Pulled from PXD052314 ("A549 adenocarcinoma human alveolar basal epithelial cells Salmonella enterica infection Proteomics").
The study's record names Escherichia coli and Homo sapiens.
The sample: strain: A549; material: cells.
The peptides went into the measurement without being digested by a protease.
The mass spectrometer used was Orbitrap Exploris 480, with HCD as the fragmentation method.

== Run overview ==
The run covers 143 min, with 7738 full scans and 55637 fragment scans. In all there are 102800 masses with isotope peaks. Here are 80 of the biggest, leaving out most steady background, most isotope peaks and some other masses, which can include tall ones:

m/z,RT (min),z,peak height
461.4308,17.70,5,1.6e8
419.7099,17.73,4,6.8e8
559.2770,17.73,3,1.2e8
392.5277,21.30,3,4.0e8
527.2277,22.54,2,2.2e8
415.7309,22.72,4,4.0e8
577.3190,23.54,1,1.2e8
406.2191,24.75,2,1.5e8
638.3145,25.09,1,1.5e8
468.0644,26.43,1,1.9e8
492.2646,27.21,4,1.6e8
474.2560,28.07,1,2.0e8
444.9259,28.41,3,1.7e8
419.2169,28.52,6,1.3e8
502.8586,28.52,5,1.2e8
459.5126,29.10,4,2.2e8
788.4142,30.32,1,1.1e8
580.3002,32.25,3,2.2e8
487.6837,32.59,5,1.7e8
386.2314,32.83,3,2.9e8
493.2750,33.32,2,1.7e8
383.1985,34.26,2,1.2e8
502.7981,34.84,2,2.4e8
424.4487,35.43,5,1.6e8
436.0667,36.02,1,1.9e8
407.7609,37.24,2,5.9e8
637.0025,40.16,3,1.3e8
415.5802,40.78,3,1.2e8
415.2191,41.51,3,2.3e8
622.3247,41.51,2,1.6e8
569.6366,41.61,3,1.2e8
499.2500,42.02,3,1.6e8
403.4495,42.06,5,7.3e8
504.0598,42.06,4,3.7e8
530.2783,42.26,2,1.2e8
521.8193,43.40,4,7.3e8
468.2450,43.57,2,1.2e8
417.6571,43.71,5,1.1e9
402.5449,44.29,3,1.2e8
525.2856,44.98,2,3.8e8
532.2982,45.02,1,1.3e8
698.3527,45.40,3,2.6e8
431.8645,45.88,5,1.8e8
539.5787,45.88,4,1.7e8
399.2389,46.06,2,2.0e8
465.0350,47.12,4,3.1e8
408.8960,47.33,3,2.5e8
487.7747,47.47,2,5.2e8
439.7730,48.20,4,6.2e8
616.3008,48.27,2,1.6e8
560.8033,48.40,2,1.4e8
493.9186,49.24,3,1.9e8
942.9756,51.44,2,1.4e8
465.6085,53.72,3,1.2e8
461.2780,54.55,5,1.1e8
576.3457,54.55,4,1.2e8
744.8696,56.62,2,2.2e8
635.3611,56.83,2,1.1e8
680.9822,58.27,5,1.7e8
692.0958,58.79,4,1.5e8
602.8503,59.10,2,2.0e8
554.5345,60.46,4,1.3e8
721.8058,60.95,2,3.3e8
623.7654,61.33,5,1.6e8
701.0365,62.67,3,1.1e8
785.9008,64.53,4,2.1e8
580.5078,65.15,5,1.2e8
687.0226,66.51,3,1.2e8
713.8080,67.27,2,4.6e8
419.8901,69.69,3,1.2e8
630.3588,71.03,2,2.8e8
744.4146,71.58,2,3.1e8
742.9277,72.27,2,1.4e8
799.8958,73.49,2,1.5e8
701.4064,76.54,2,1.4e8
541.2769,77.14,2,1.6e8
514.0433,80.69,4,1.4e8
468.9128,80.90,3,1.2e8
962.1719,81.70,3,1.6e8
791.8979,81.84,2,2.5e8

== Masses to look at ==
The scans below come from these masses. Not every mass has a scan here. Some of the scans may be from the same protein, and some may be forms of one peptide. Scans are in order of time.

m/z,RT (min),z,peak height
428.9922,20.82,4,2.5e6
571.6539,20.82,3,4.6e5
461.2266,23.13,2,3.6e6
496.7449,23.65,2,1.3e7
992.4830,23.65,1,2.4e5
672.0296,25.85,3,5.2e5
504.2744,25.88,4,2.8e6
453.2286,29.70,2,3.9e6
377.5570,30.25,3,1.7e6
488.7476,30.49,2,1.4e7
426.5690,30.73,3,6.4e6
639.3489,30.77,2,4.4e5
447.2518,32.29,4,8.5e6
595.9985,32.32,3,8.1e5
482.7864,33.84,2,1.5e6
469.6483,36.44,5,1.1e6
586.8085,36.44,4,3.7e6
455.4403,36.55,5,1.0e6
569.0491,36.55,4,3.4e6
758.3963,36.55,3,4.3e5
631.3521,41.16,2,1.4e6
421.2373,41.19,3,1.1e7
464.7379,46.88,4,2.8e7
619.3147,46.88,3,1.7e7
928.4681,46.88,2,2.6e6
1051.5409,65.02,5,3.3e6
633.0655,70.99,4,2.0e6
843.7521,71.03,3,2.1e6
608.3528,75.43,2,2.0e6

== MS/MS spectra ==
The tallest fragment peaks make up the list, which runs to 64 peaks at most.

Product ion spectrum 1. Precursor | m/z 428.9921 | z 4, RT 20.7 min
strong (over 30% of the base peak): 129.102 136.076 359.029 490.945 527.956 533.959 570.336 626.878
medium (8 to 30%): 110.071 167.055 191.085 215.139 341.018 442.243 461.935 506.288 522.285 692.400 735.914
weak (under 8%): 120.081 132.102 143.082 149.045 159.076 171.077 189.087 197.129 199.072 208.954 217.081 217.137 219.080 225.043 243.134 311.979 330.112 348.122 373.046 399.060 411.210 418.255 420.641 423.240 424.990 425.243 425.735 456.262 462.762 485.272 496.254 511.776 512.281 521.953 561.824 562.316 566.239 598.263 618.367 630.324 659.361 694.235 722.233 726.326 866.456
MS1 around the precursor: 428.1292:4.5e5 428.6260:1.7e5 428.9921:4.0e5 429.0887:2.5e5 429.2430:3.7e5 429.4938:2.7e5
Proposed peptide: LESMIKKPRPTRAEG (firm, 98%)
Protein: Pyruvate kinase PKM (PKM, P14618)
Fragment matches: 189.087 int ES-CO; 191.085 int SM-CO; 199.072 int ES-H2O; 215.139 a2; 217.081 int ES; 219.080 int SM; 243.134 b2; 330.112 int ESM-H2O; 348.122 int ESM; 418.255 y11³⁺; 442.243 y8²⁺; 461.935 y12³⁺; 490.945 y13³⁺; 506.288 y9²⁺; 533.959 y14³⁺; 561.824 y10-NH3²⁺; 570.336 y10²⁺; 618.367 y11-NH3²⁺; 626.878 y11²⁺; 630.324 y6; 692.400 y12²⁺; 735.914 y13²⁺; 866.456 y8-NH3

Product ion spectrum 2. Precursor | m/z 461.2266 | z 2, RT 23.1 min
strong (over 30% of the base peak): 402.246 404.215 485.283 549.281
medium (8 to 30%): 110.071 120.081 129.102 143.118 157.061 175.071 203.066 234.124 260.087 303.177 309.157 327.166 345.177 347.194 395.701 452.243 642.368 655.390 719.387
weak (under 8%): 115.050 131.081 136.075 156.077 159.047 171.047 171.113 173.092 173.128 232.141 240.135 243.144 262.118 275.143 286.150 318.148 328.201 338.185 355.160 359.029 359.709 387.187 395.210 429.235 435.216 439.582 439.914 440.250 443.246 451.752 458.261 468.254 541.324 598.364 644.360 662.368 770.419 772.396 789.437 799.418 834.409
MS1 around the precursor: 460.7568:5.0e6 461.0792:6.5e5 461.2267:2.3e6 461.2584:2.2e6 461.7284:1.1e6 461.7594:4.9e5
Proposed peptide: SDGIM[+15.9949]VARG (firm, 99%)
Protein: Pyruvate kinase PKM (PKM, P14618) (or a close relative)
Fragment matches: 175.071 a2; 203.066 b2; 232.141 y2; 243.144 y5-CH4SO²⁺; 260.087 b3; 275.143 y5²⁺; 286.150 y3-NH3; 303.177 y3; 318.148 int GIM[+15.9949]; 355.160 b4-H2O; 402.246 y4; 485.283 y5-CH4SO; 549.281 y5; 598.364 y6-CH4SO; 655.390 y7-CH4SO; 662.368 y6; 719.387 y7; 770.419 y8-CH4SO; 834.409 y8

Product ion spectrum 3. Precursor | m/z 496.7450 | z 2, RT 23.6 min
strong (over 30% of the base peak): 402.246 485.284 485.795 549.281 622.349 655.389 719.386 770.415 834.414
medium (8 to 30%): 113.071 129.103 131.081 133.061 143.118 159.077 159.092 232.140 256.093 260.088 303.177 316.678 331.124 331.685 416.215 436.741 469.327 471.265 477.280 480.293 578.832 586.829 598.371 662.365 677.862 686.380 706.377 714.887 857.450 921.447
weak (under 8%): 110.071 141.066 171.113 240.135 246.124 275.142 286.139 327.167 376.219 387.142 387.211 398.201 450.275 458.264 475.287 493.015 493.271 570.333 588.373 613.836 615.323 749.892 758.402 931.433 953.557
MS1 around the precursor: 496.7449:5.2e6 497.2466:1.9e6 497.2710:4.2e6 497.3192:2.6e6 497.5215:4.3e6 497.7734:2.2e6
Against scan 2, this peptide measures about 71.04 Da heavier. Recurring here: scan 2's y2, y3, y4, y5, y5²⁺, y6, y7 and y8. Moved by the same mass: scan 2's b3 to 331.124 (b4 here).
Proposed peptide: ASDGIM[+15.9949]VARG (firm, 99%)
Protein: Pyruvate kinase PKM (PKM, P14618) (or a close relative)
Fragment matches: 131.081 a2; 141.066 b2-H2O; 159.077 b2; 232.140 y2; 256.093 b3-H2O; 260.088 int SDG; 275.142 y5²⁺; 286.139 int DGI; 303.177 y3; 331.124 b4; 331.685 y6²⁺; 402.246 y4; 485.284 y5-CH4SO; 549.281 y5; 598.371 y6-CH4SO; 655.389 y7-CH4SO; 662.365 y6; 719.386 y7; 770.415 y8-CH4SO; 834.414 y8; 857.450 y9-CH4SO; 921.447 y9

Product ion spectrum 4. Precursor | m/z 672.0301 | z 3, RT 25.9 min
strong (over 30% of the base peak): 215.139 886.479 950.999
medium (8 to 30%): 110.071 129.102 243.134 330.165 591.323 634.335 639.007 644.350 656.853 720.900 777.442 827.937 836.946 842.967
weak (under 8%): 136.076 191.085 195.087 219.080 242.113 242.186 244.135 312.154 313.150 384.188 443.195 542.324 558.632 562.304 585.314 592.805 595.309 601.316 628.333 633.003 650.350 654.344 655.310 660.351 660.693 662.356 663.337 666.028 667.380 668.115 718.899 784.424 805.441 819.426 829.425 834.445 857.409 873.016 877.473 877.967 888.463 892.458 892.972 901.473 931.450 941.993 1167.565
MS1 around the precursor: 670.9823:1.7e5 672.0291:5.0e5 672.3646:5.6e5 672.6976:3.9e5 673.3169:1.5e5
Compared with scan 1, the neutral mass is about 301.13 Da heavier. Recurring here: that scan's b2. Moved by the same mass, divided by the ion's charge: that scan's y6 to 931.450 (y9 here), y8²⁺ to 592.805 (y11²⁺ here), y9²⁺ to 656.853 (y12²⁺ here), y10²⁺ to 720.900 (y13²⁺ here), y11²⁺ to 777.442 (y14²⁺ here).
Proposed peptide: LESMIKKPRPTRAEGSDV (good, 90%)
Protein: Pyruvate kinase PKM (PKM, P14618)
Fragment matches: 191.085 int SM-CO; 215.139 a2; 219.080 int SM; 242.186 int IK; 243.134 b2; 312.154 b3-H2O; 330.165 b3; 443.195 b4-H2O; 542.324 b9²⁺; 591.323 y16³⁺; 592.805 y11²⁺; 634.335 y17³⁺; 656.853 y12²⁺; 666.028 prec-H2O³⁺; 720.900 y13²⁺; 777.442 y14²⁺; 834.445 y15-NH3²⁺; 842.967 y15²⁺; 877.473 y16-H2O²⁺; 877.967 y16-NH3²⁺; 886.479 y16²⁺; 931.450 y9; 941.993 y17-H2O²⁺; 950.999 y17²⁺

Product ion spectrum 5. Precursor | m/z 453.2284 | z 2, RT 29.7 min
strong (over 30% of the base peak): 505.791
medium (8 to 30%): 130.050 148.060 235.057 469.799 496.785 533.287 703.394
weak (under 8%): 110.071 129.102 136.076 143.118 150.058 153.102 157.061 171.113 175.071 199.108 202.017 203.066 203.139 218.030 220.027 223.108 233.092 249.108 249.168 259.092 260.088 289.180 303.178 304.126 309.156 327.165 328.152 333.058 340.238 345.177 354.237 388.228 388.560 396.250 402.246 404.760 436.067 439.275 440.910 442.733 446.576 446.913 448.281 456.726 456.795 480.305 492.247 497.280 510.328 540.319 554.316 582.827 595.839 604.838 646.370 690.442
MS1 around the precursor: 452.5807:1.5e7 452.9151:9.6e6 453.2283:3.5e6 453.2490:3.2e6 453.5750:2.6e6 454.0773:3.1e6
Compared with scan 2, this peptide measures about 16.00 Da lighter. Recurring here: that scan's b2, b3, y3 and y4. Shifted by that mass: that scan's y5 to 533.287, y6 to 646.370, y7 to 703.394.
Proposed peptide: SDGIMVARG (firm, 99%)
Protein: Pyruvate kinase PKM (PKM, P14618) (or a close relative)
Fragment matches: 175.071 a2; 203.066 b2; 260.088 b3; 303.178 y3; 402.246 y4; 533.287 y5; 646.370 y6; 703.394 y7

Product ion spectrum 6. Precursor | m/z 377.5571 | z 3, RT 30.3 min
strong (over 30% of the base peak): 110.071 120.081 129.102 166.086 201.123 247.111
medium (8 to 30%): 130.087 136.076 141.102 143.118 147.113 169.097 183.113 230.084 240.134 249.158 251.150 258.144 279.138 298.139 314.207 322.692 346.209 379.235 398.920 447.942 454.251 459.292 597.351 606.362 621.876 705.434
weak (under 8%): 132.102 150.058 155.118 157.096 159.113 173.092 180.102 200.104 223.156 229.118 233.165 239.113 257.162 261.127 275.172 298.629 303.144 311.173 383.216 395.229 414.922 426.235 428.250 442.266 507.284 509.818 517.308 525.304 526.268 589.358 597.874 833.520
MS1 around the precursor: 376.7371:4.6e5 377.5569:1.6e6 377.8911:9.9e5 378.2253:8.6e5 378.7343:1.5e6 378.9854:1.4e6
Proposed peptide: PAEKVFLAQK (firm, 99%)
Protein: Pyruvate kinase PKM (PKM, P14618) (or a close relative)
Fragment matches: 120.081 F immonium; 129.102 y1-H2O; 130.087 y1-NH3; 141.102 a2; 147.113 y1; 169.097 b2; 257.162 y2-H2O; 258.144 y2-NH3; 275.172 y2; 298.139 b3; 346.209 y3; 426.235 b4; 428.250 int AEKV; 442.266 y4-NH3; 459.292 y4; 517.308 y9²⁺; 525.304 b5; 606.362 y5; 705.434 y6; 833.520 y7

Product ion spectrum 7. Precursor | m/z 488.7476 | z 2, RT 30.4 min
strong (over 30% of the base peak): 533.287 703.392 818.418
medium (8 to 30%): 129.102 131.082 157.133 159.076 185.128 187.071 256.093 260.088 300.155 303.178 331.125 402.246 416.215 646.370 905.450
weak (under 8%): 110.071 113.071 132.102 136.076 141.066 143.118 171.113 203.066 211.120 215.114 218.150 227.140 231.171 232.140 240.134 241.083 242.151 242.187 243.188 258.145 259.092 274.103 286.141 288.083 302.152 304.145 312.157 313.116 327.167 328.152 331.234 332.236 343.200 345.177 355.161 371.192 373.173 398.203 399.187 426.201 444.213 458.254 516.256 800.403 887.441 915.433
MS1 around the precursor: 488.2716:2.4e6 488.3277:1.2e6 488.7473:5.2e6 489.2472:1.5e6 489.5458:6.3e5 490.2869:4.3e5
Relative to scan 3, this peptide measures about 15.99 Da lighter. Shared peaks include that scan's b2, b4, y2, y3 and y4. Moved by the same mass: that scan's y5 to 533.287, y6 to 646.370, y7 to 703.392, y8 to 818.418, y9 to 905.450.
Proposed peptide: ASDGIMVARG (firm, 99%)
Protein: Pyruvate kinase PKM (PKM, P14618) (or a close relative)
Fragment matches: 131.082 a2; 141.066 b2-H2O; 143.118 int GI-CO; 159.076 b2; 171.113 int GI; 203.066 int SD; 215.114 y2-NH3; 232.140 y2; 256.093 b3-H2O; 260.088 int SDG; 274.103 b3; 286.141 int DGI; 302.152 int GIM; 303.178 y3; 313.116 b4-H2O; 331.125 b4; 373.173 int SDGI; 402.246 y4; 416.215 a5; 426.201 b5-H2O; 444.213 b5; 458.254 int MVAR; 516.256 y5-NH3; 533.287 y5; 646.370 y6; 703.392 y7; 800.403 y8-H2O; 818.418 y8; 887.441 y9-H2O; 905.450 y9

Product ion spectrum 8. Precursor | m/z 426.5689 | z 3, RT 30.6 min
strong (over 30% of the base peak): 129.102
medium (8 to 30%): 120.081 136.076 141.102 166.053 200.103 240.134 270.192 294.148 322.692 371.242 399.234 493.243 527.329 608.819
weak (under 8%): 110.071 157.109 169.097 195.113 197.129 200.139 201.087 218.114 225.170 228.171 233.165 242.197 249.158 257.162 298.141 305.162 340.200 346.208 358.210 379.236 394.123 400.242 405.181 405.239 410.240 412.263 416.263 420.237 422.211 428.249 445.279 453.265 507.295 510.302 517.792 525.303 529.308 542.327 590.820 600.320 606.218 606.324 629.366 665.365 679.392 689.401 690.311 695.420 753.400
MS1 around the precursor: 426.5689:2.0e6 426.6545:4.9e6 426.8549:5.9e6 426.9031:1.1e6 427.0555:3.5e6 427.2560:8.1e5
Relative to scan 6, the neutral mass is about 147.04 Da heavier. Shared peaks include scan 6's b2, b3 and b5. Moved by the same mass: scan 6's y1 to 294.148 (y2 here), y2 to 422.211 (y3 here), y3 to 493.243 (y4 here), y4 to 606.324 (y5 here), y5 to 753.400 (y6 here).
Proposed peptide: PAEKVFLAQKM[+15.9949] (firm, 99%)
Protein: Pyruvate kinase PKM (PKM, P14618) (or a close relative)
Fragment matches: 120.081 F immonium; 141.102 a2; 166.053 y1; 169.097 b2; 294.148 y2; 298.141 b3; 358.210 y3-CH4SO; 405.181 y3-NH3; 405.239 prec-CH4SO³⁺; 420.237 b8-NH3²⁺; 422.211 y3; 428.249 int AEKV; 493.243 y4; 507.295 b5-H2O; 525.303 b5; 542.327 y5-CH4SO; 590.820 y10²⁺; 606.324 y5; 689.401 y6-CH4SO; 753.400 y6

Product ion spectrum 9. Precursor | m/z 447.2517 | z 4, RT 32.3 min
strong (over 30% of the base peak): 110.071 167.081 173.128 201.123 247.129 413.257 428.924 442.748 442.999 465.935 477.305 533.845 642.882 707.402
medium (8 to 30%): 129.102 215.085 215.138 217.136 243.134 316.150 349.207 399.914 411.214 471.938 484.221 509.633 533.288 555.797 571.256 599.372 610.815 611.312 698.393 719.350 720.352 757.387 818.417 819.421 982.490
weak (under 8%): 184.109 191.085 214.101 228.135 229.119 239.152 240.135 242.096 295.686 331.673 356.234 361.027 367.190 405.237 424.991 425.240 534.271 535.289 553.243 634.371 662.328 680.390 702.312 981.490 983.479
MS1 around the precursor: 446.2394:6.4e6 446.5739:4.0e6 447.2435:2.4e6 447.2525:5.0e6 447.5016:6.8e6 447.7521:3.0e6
Proposed peptide: QMLESMIKKPRPTRA (firm, 98%)
Protein: Pyruvate kinase PKM (PKM, P14618)
Fragment matches: 215.138 int LE-CO; 242.096 b2-H2O; 243.134 int LE; 349.207 y6²⁺; 356.234 y9³⁺; 399.914 y10³⁺; 413.257 y7²⁺; 428.924 y11³⁺; 442.748 prec-H2O⁴⁺; 442.999 prec-NH3⁴⁺; 471.938 y12³⁺; 477.305 y8²⁺; 484.221 b4-H2O; 509.633 y13³⁺; 533.845 y9²⁺; 571.256 b5-H2O; 599.372 y10²⁺; 634.371 y11-NH3²⁺; 642.882 y11²⁺; 680.390 y6-NH3; 698.393 y12-H2O²⁺; 707.402 y12²⁺
Looks chimeric with: VQKYVGEGARMV [z=3] - 228.135 b2; 533.288 y5; 662.328 y6; 719.350 y7; 818.417 y8

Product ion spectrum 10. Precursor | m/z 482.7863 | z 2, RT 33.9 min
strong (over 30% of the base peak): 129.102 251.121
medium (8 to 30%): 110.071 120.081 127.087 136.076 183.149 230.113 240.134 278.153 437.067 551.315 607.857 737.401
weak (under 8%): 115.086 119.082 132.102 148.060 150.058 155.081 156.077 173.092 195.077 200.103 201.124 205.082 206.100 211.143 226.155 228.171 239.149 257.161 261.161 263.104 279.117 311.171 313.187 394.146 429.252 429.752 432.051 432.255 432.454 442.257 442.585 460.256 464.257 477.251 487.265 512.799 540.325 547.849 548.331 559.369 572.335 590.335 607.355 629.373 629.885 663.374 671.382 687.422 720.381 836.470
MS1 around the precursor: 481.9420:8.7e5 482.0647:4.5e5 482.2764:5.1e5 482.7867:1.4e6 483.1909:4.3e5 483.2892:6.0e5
Proposed peptide: KVFLAQKM (firm, 99%)
Protein: Pyruvate kinase PKM (PKM, P14618) (or a close relative)
Fragment matches: 120.081 F immonium; 150.058 y1; 211.143 b2-NH3; 228.171 b2; 278.153 y2; 477.251 y4; 559.369 b5; 590.335 y5; 687.422 b6; 720.381 y6-NH3; 737.401 y6; 836.470 y7

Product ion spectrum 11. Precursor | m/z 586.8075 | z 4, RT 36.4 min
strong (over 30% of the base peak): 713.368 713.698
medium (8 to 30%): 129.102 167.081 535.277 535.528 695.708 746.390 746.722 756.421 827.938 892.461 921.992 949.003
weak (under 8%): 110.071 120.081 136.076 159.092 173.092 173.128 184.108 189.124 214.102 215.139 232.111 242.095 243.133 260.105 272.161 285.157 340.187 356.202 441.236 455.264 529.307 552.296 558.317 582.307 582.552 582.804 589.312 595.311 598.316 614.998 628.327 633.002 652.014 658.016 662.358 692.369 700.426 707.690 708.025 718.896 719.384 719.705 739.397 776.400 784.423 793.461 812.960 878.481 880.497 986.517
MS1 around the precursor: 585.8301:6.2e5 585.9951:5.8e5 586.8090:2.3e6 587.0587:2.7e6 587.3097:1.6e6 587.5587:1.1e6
Compared with scan 9, the neutral mass is about 558.22 Da heavier. Shifted by that mass, divided by the ion's charge: that scan's y6²⁺ to 628.327 (y12²⁺ here), y7²⁺ to 692.369 (y13²⁺ here), y8²⁺ to 756.421 (y14²⁺ here), y9²⁺ to 812.960 (y15²⁺ here), y10²⁺ to 878.481 (y16²⁺ here).
Proposed peptide: QMLESMIKKPRPTRAEGSDVA (firm, 99%)
Protein: Pyruvate kinase PKM (PKM, P14618)
Fragment matches: 189.124 y2; 232.111 a2; 242.095 b2-H2O; 260.105 b2; 582.307 prec-H2O⁴⁺; 582.552 prec-NH3⁴⁺; 582.804 prec-NH3⁴⁺ isotope; 614.998 y17³⁺; 628.327 y12²⁺; 633.002 b16³⁺; 652.014 b17³⁺; 658.016 y18³⁺; 692.369 y13²⁺; 695.708 y19³⁺; 719.384 b19³⁺; 739.397 y20³⁺; 756.421 y14²⁺; 812.960 y15²⁺; 878.481 y16²⁺; 921.992 y17²⁺; 949.003 b16²⁺; 986.517 y18²⁺

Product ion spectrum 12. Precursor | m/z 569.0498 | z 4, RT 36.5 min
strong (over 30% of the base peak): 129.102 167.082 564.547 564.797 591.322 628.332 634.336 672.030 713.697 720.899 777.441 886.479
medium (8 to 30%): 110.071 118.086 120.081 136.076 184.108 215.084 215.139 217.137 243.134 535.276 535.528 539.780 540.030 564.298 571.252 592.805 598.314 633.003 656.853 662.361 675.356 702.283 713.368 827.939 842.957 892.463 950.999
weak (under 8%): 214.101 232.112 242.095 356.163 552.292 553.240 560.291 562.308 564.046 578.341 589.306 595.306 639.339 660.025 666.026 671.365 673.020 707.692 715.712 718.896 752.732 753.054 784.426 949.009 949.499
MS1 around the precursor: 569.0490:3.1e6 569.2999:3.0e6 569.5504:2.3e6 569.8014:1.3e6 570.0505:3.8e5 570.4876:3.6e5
Compared with scan 11, the neutral mass is about 71.03 Da lighter. Recurring here: that scan's b16²⁺. Moved by the same mass, divided by the ion's charge: scan 11's y12²⁺ to 592.805 (y11²⁺ here), y13²⁺ to 656.853 (y12²⁺ here), y14²⁺ to 720.899 (y13²⁺ here), y15²⁺ to 777.441 (y14²⁺ here), y16²⁺ to 842.957 (y15²⁺ here).
Proposed peptide: QMLESMIKKPRPTRAEGSDV (firm, 99%)
Protein: Pyruvate kinase PKM (PKM, P14618)
Fragment matches: 118.086 y1; 215.139 int LE-CO; 232.112 a2; 242.095 b2-H2O; 243.134 int LE; 356.163 b3-NH3; 535.276 y10-H2O²⁺; 562.308 y15³⁺; 564.547 prec-H2O⁴⁺; 564.797 prec-NH3⁴⁺; 571.252 b5-H2O; 591.322 y16³⁺; 592.805 y11²⁺; 634.336 y17³⁺; 656.853 y12²⁺; 672.030 y18³⁺; 715.712 y19³⁺; 720.899 y13²⁺; 777.441 y14²⁺; 842.957 y15²⁺; 886.479 y16²⁺; 949.009 b16²⁺; 950.999 y17²⁺

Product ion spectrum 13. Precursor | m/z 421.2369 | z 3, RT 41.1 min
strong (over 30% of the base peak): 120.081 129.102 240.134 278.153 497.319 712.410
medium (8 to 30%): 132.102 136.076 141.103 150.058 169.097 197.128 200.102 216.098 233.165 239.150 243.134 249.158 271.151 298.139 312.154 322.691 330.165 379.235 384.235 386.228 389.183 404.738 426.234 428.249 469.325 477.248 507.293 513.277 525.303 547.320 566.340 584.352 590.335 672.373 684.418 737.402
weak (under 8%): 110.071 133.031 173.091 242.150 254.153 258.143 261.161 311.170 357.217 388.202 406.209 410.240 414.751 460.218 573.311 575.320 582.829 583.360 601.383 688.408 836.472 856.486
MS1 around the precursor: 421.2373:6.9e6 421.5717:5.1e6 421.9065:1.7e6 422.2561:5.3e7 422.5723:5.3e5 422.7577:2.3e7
Compared with scan 8, the neutral mass is about 16.00 Da lighter. Recurring here: that scan's b2, b3 and b5. Shifted by that mass: that scan's y1 to 150.058, y2 to 278.153, y3 to 406.209, y4 to 477.248, y5 to 590.335.
Proposed peptide: PAEKVFLAQKM (firm, 99%)
Protein: Pyruvate kinase PKM (PKM, P14618) (or a close relative)
Fragment matches: 120.081 F immonium; 141.103 a2; 150.058 y1; 169.097 b2; 254.153 b5-H2O²⁺; 278.153 y2; 298.139 b3; 388.202 y3-H2O; 389.183 y3-NH3; 406.209 y3; 426.234 b4; 428.249 int AEKV; 460.218 y4-NH3; 477.248 y4; 507.293 b5-H2O; 525.303 b5; 573.311 y5-NH3; 582.829 y10²⁺; 590.335 y5; 672.373 b6; 737.402 y6; 836.472 y7; 856.486 b8

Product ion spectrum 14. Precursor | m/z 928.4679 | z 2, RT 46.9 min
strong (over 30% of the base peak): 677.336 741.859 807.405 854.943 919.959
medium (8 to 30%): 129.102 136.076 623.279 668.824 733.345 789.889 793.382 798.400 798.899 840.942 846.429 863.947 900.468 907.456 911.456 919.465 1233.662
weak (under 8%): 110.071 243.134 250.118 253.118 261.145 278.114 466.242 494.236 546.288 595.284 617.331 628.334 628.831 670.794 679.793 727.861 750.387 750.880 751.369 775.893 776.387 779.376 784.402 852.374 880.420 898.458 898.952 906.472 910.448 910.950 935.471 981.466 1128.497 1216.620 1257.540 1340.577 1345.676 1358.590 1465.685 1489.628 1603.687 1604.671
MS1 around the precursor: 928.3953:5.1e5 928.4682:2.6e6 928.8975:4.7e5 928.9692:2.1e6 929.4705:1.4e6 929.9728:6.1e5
Proposed peptide: IENHEGVRRFDEILE (firm, 99%)
Protein: Pyruvate kinase PKM (PKM, P14618)
Fragment matches: 110.071 H immonium; 243.134 b2; 261.145 y2; 466.242 a4; 494.236 b4; 546.288 b9²⁺; 595.284 a5; 617.331 y10²⁺; 623.279 b5; 668.824 b11-NH3²⁺; 677.336 b11²⁺; 733.345 b12-NH3²⁺; 741.859 b12²⁺; 750.387 y12²⁺; 751.369 a7; 779.376 b7; 789.889 b13-NH3²⁺; 798.400 b13²⁺; 798.899 y13-NH3²⁺; 807.405 y13²⁺; 846.429 b14-NH3²⁺; 854.943 b14²⁺; 919.465 prec-H2O²⁺; 919.959 prec-NH3²⁺; 935.471 b8; 1233.662 y10; 1345.676 y11-NH3; 1465.685 b12-NH3

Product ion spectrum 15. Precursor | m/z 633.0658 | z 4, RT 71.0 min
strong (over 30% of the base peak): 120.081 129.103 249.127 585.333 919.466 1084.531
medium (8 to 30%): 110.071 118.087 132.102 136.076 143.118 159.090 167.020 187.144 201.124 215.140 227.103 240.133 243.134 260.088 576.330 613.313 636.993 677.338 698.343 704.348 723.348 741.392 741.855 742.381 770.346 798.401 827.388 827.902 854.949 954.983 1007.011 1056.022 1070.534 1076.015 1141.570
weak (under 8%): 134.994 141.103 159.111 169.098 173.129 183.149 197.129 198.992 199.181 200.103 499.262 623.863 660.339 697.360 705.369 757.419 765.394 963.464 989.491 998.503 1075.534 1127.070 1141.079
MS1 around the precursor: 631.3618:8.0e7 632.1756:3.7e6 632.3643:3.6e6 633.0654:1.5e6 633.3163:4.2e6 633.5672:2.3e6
Against scan 14, this peptide measures about 673.31 Da heavier. Recurring here: that scan's b2, b11²⁺, b12²⁺, b13²⁺ and b14²⁺.
Proposed peptide: IENHEGVRRFDEILEASDGIMV (firm, 99%)
Protein: Pyruvate kinase PKM (PKM, P14618)
Fragment matches: 110.071 H immonium; 118.087 y1; 120.081 F immonium; 215.140 a2; 243.134 b2; 249.127 y2; 260.088 int SDG; 613.313 b15³⁺; 636.993 b16³⁺; 677.338 b11²⁺; 704.348 b18³⁺; 723.348 b19³⁺; 741.855 b12²⁺; 798.401 b13²⁺; 854.949 b14²⁺; 919.466 b15²⁺; 954.983 b16²⁺; 989.491 b17-H2O²⁺; 998.503 b17²⁺; 1056.022 b18²⁺; 1075.534 b19-H2O²⁺; 1076.015 b19-NH3²⁺; 1084.531 b19²⁺; 1141.079 b20²⁺

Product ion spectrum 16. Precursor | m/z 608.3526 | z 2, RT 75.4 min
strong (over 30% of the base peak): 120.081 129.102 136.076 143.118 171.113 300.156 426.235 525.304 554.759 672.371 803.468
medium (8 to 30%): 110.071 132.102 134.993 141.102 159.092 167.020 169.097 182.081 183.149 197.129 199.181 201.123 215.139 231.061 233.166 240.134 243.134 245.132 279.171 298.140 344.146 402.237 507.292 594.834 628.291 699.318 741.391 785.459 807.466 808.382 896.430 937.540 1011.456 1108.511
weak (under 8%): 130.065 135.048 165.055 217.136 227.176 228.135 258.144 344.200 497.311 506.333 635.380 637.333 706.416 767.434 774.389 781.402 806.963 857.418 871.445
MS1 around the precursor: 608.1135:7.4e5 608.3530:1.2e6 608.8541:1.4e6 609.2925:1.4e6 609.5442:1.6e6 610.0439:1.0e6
Proposed peptide: GIEIPAEKVFL (firm, 99%)
Protein: Pyruvate kinase PKM (PKM, P14618) (or a close relative)
Fragment matches: 120.081 F immonium; 132.102 y1; 143.118 a2; 171.113 b2; 279.171 y2; 298.140 int PAE; 300.156 b3; 402.237 y7²⁺; 426.235 int PAEK; 506.333 y4; 525.304 int PAEKV; 635.380 y5; 672.371 int PAEKVF; 706.416 y6; 785.459 y7-H2O; 803.468 y7; 937.540 b9
Looks chimeric with: DDLIIFPDDCEFKRV [z=3] - 231.061 b2; 344.146 b3; 781.402 y6; 896.430 y7; 1011.456 y8; 1108.511 y9

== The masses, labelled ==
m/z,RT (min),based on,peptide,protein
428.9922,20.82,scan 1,LESMIKKPRPTRAEG,PKM
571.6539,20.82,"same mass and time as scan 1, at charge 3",LESMIKKPRPTRAEG,PKM
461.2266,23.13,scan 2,SDGIM[+15.9949]VARG,PKM (or a close relative)
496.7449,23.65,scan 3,ASDGIM[+15.9949]VARG,PKM (or a close relative)
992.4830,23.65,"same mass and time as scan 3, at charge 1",ASDGIM[+15.9949]VARG,PKM (or a close relative)
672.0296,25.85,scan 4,LESMIKKPRPTRAEGSDV,PKM
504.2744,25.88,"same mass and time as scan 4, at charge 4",LESMIKKPRPTRAEGSDV,PKM
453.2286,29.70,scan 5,SDGIMVARG,PKM (or a close relative)
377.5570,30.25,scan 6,PAEKVFLAQK,PKM (or a close relative)
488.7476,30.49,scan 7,ASDGIMVARG,PKM (or a close relative)
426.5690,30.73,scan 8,PAEKVFLAQKM[+15.9949],PKM (or a close relative)
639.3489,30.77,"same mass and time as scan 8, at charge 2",PAEKVFLAQKM[+15.9949],PKM (or a close relative)
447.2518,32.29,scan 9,QMLESMIKKPRPTRA,PKM
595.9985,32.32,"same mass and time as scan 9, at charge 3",QMLESMIKKPRPTRA,PKM
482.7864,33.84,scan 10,KVFLAQKM,PKM (or a close relative)
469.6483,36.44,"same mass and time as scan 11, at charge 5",QMLESMIKKPRPTRAEGSDVA,PKM
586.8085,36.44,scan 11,QMLESMIKKPRPTRAEGSDVA,PKM
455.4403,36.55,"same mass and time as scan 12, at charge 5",QMLESMIKKPRPTRAEGSDV,PKM
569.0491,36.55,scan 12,QMLESMIKKPRPTRAEGSDV,PKM
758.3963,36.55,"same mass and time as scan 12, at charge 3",QMLESMIKKPRPTRAEGSDV,PKM
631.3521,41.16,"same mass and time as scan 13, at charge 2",PAEKVFLAQKM,PKM (or a close relative)
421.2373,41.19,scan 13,PAEKVFLAQKM,PKM (or a close relative)
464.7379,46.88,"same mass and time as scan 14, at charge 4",IENHEGVRRFDEILE,PKM
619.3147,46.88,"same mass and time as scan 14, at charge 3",IENHEGVRRFDEILE,PKM
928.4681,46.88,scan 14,IENHEGVRRFDEILE,PKM
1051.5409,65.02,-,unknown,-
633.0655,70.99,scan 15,IENHEGVRRFDEILEASDGIMV,PKM
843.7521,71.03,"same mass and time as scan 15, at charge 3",IENHEGVRRFDEILEASDGIMV,PKM
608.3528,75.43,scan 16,GIEIPAEKVFL,PKM (or a close relative)

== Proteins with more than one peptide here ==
- Scans 1, 2, 3, 4, 5, 6, 7, 8, 9, 10, 11, 12, 13, 14, 15 and 16: 13 peptides of Pyruvate kinase PKM (PKM, P14618). These scans cover residues 271-295, 298-312 and 329-349 of its 531 residues. 6 of the peptides could also come from a close relative.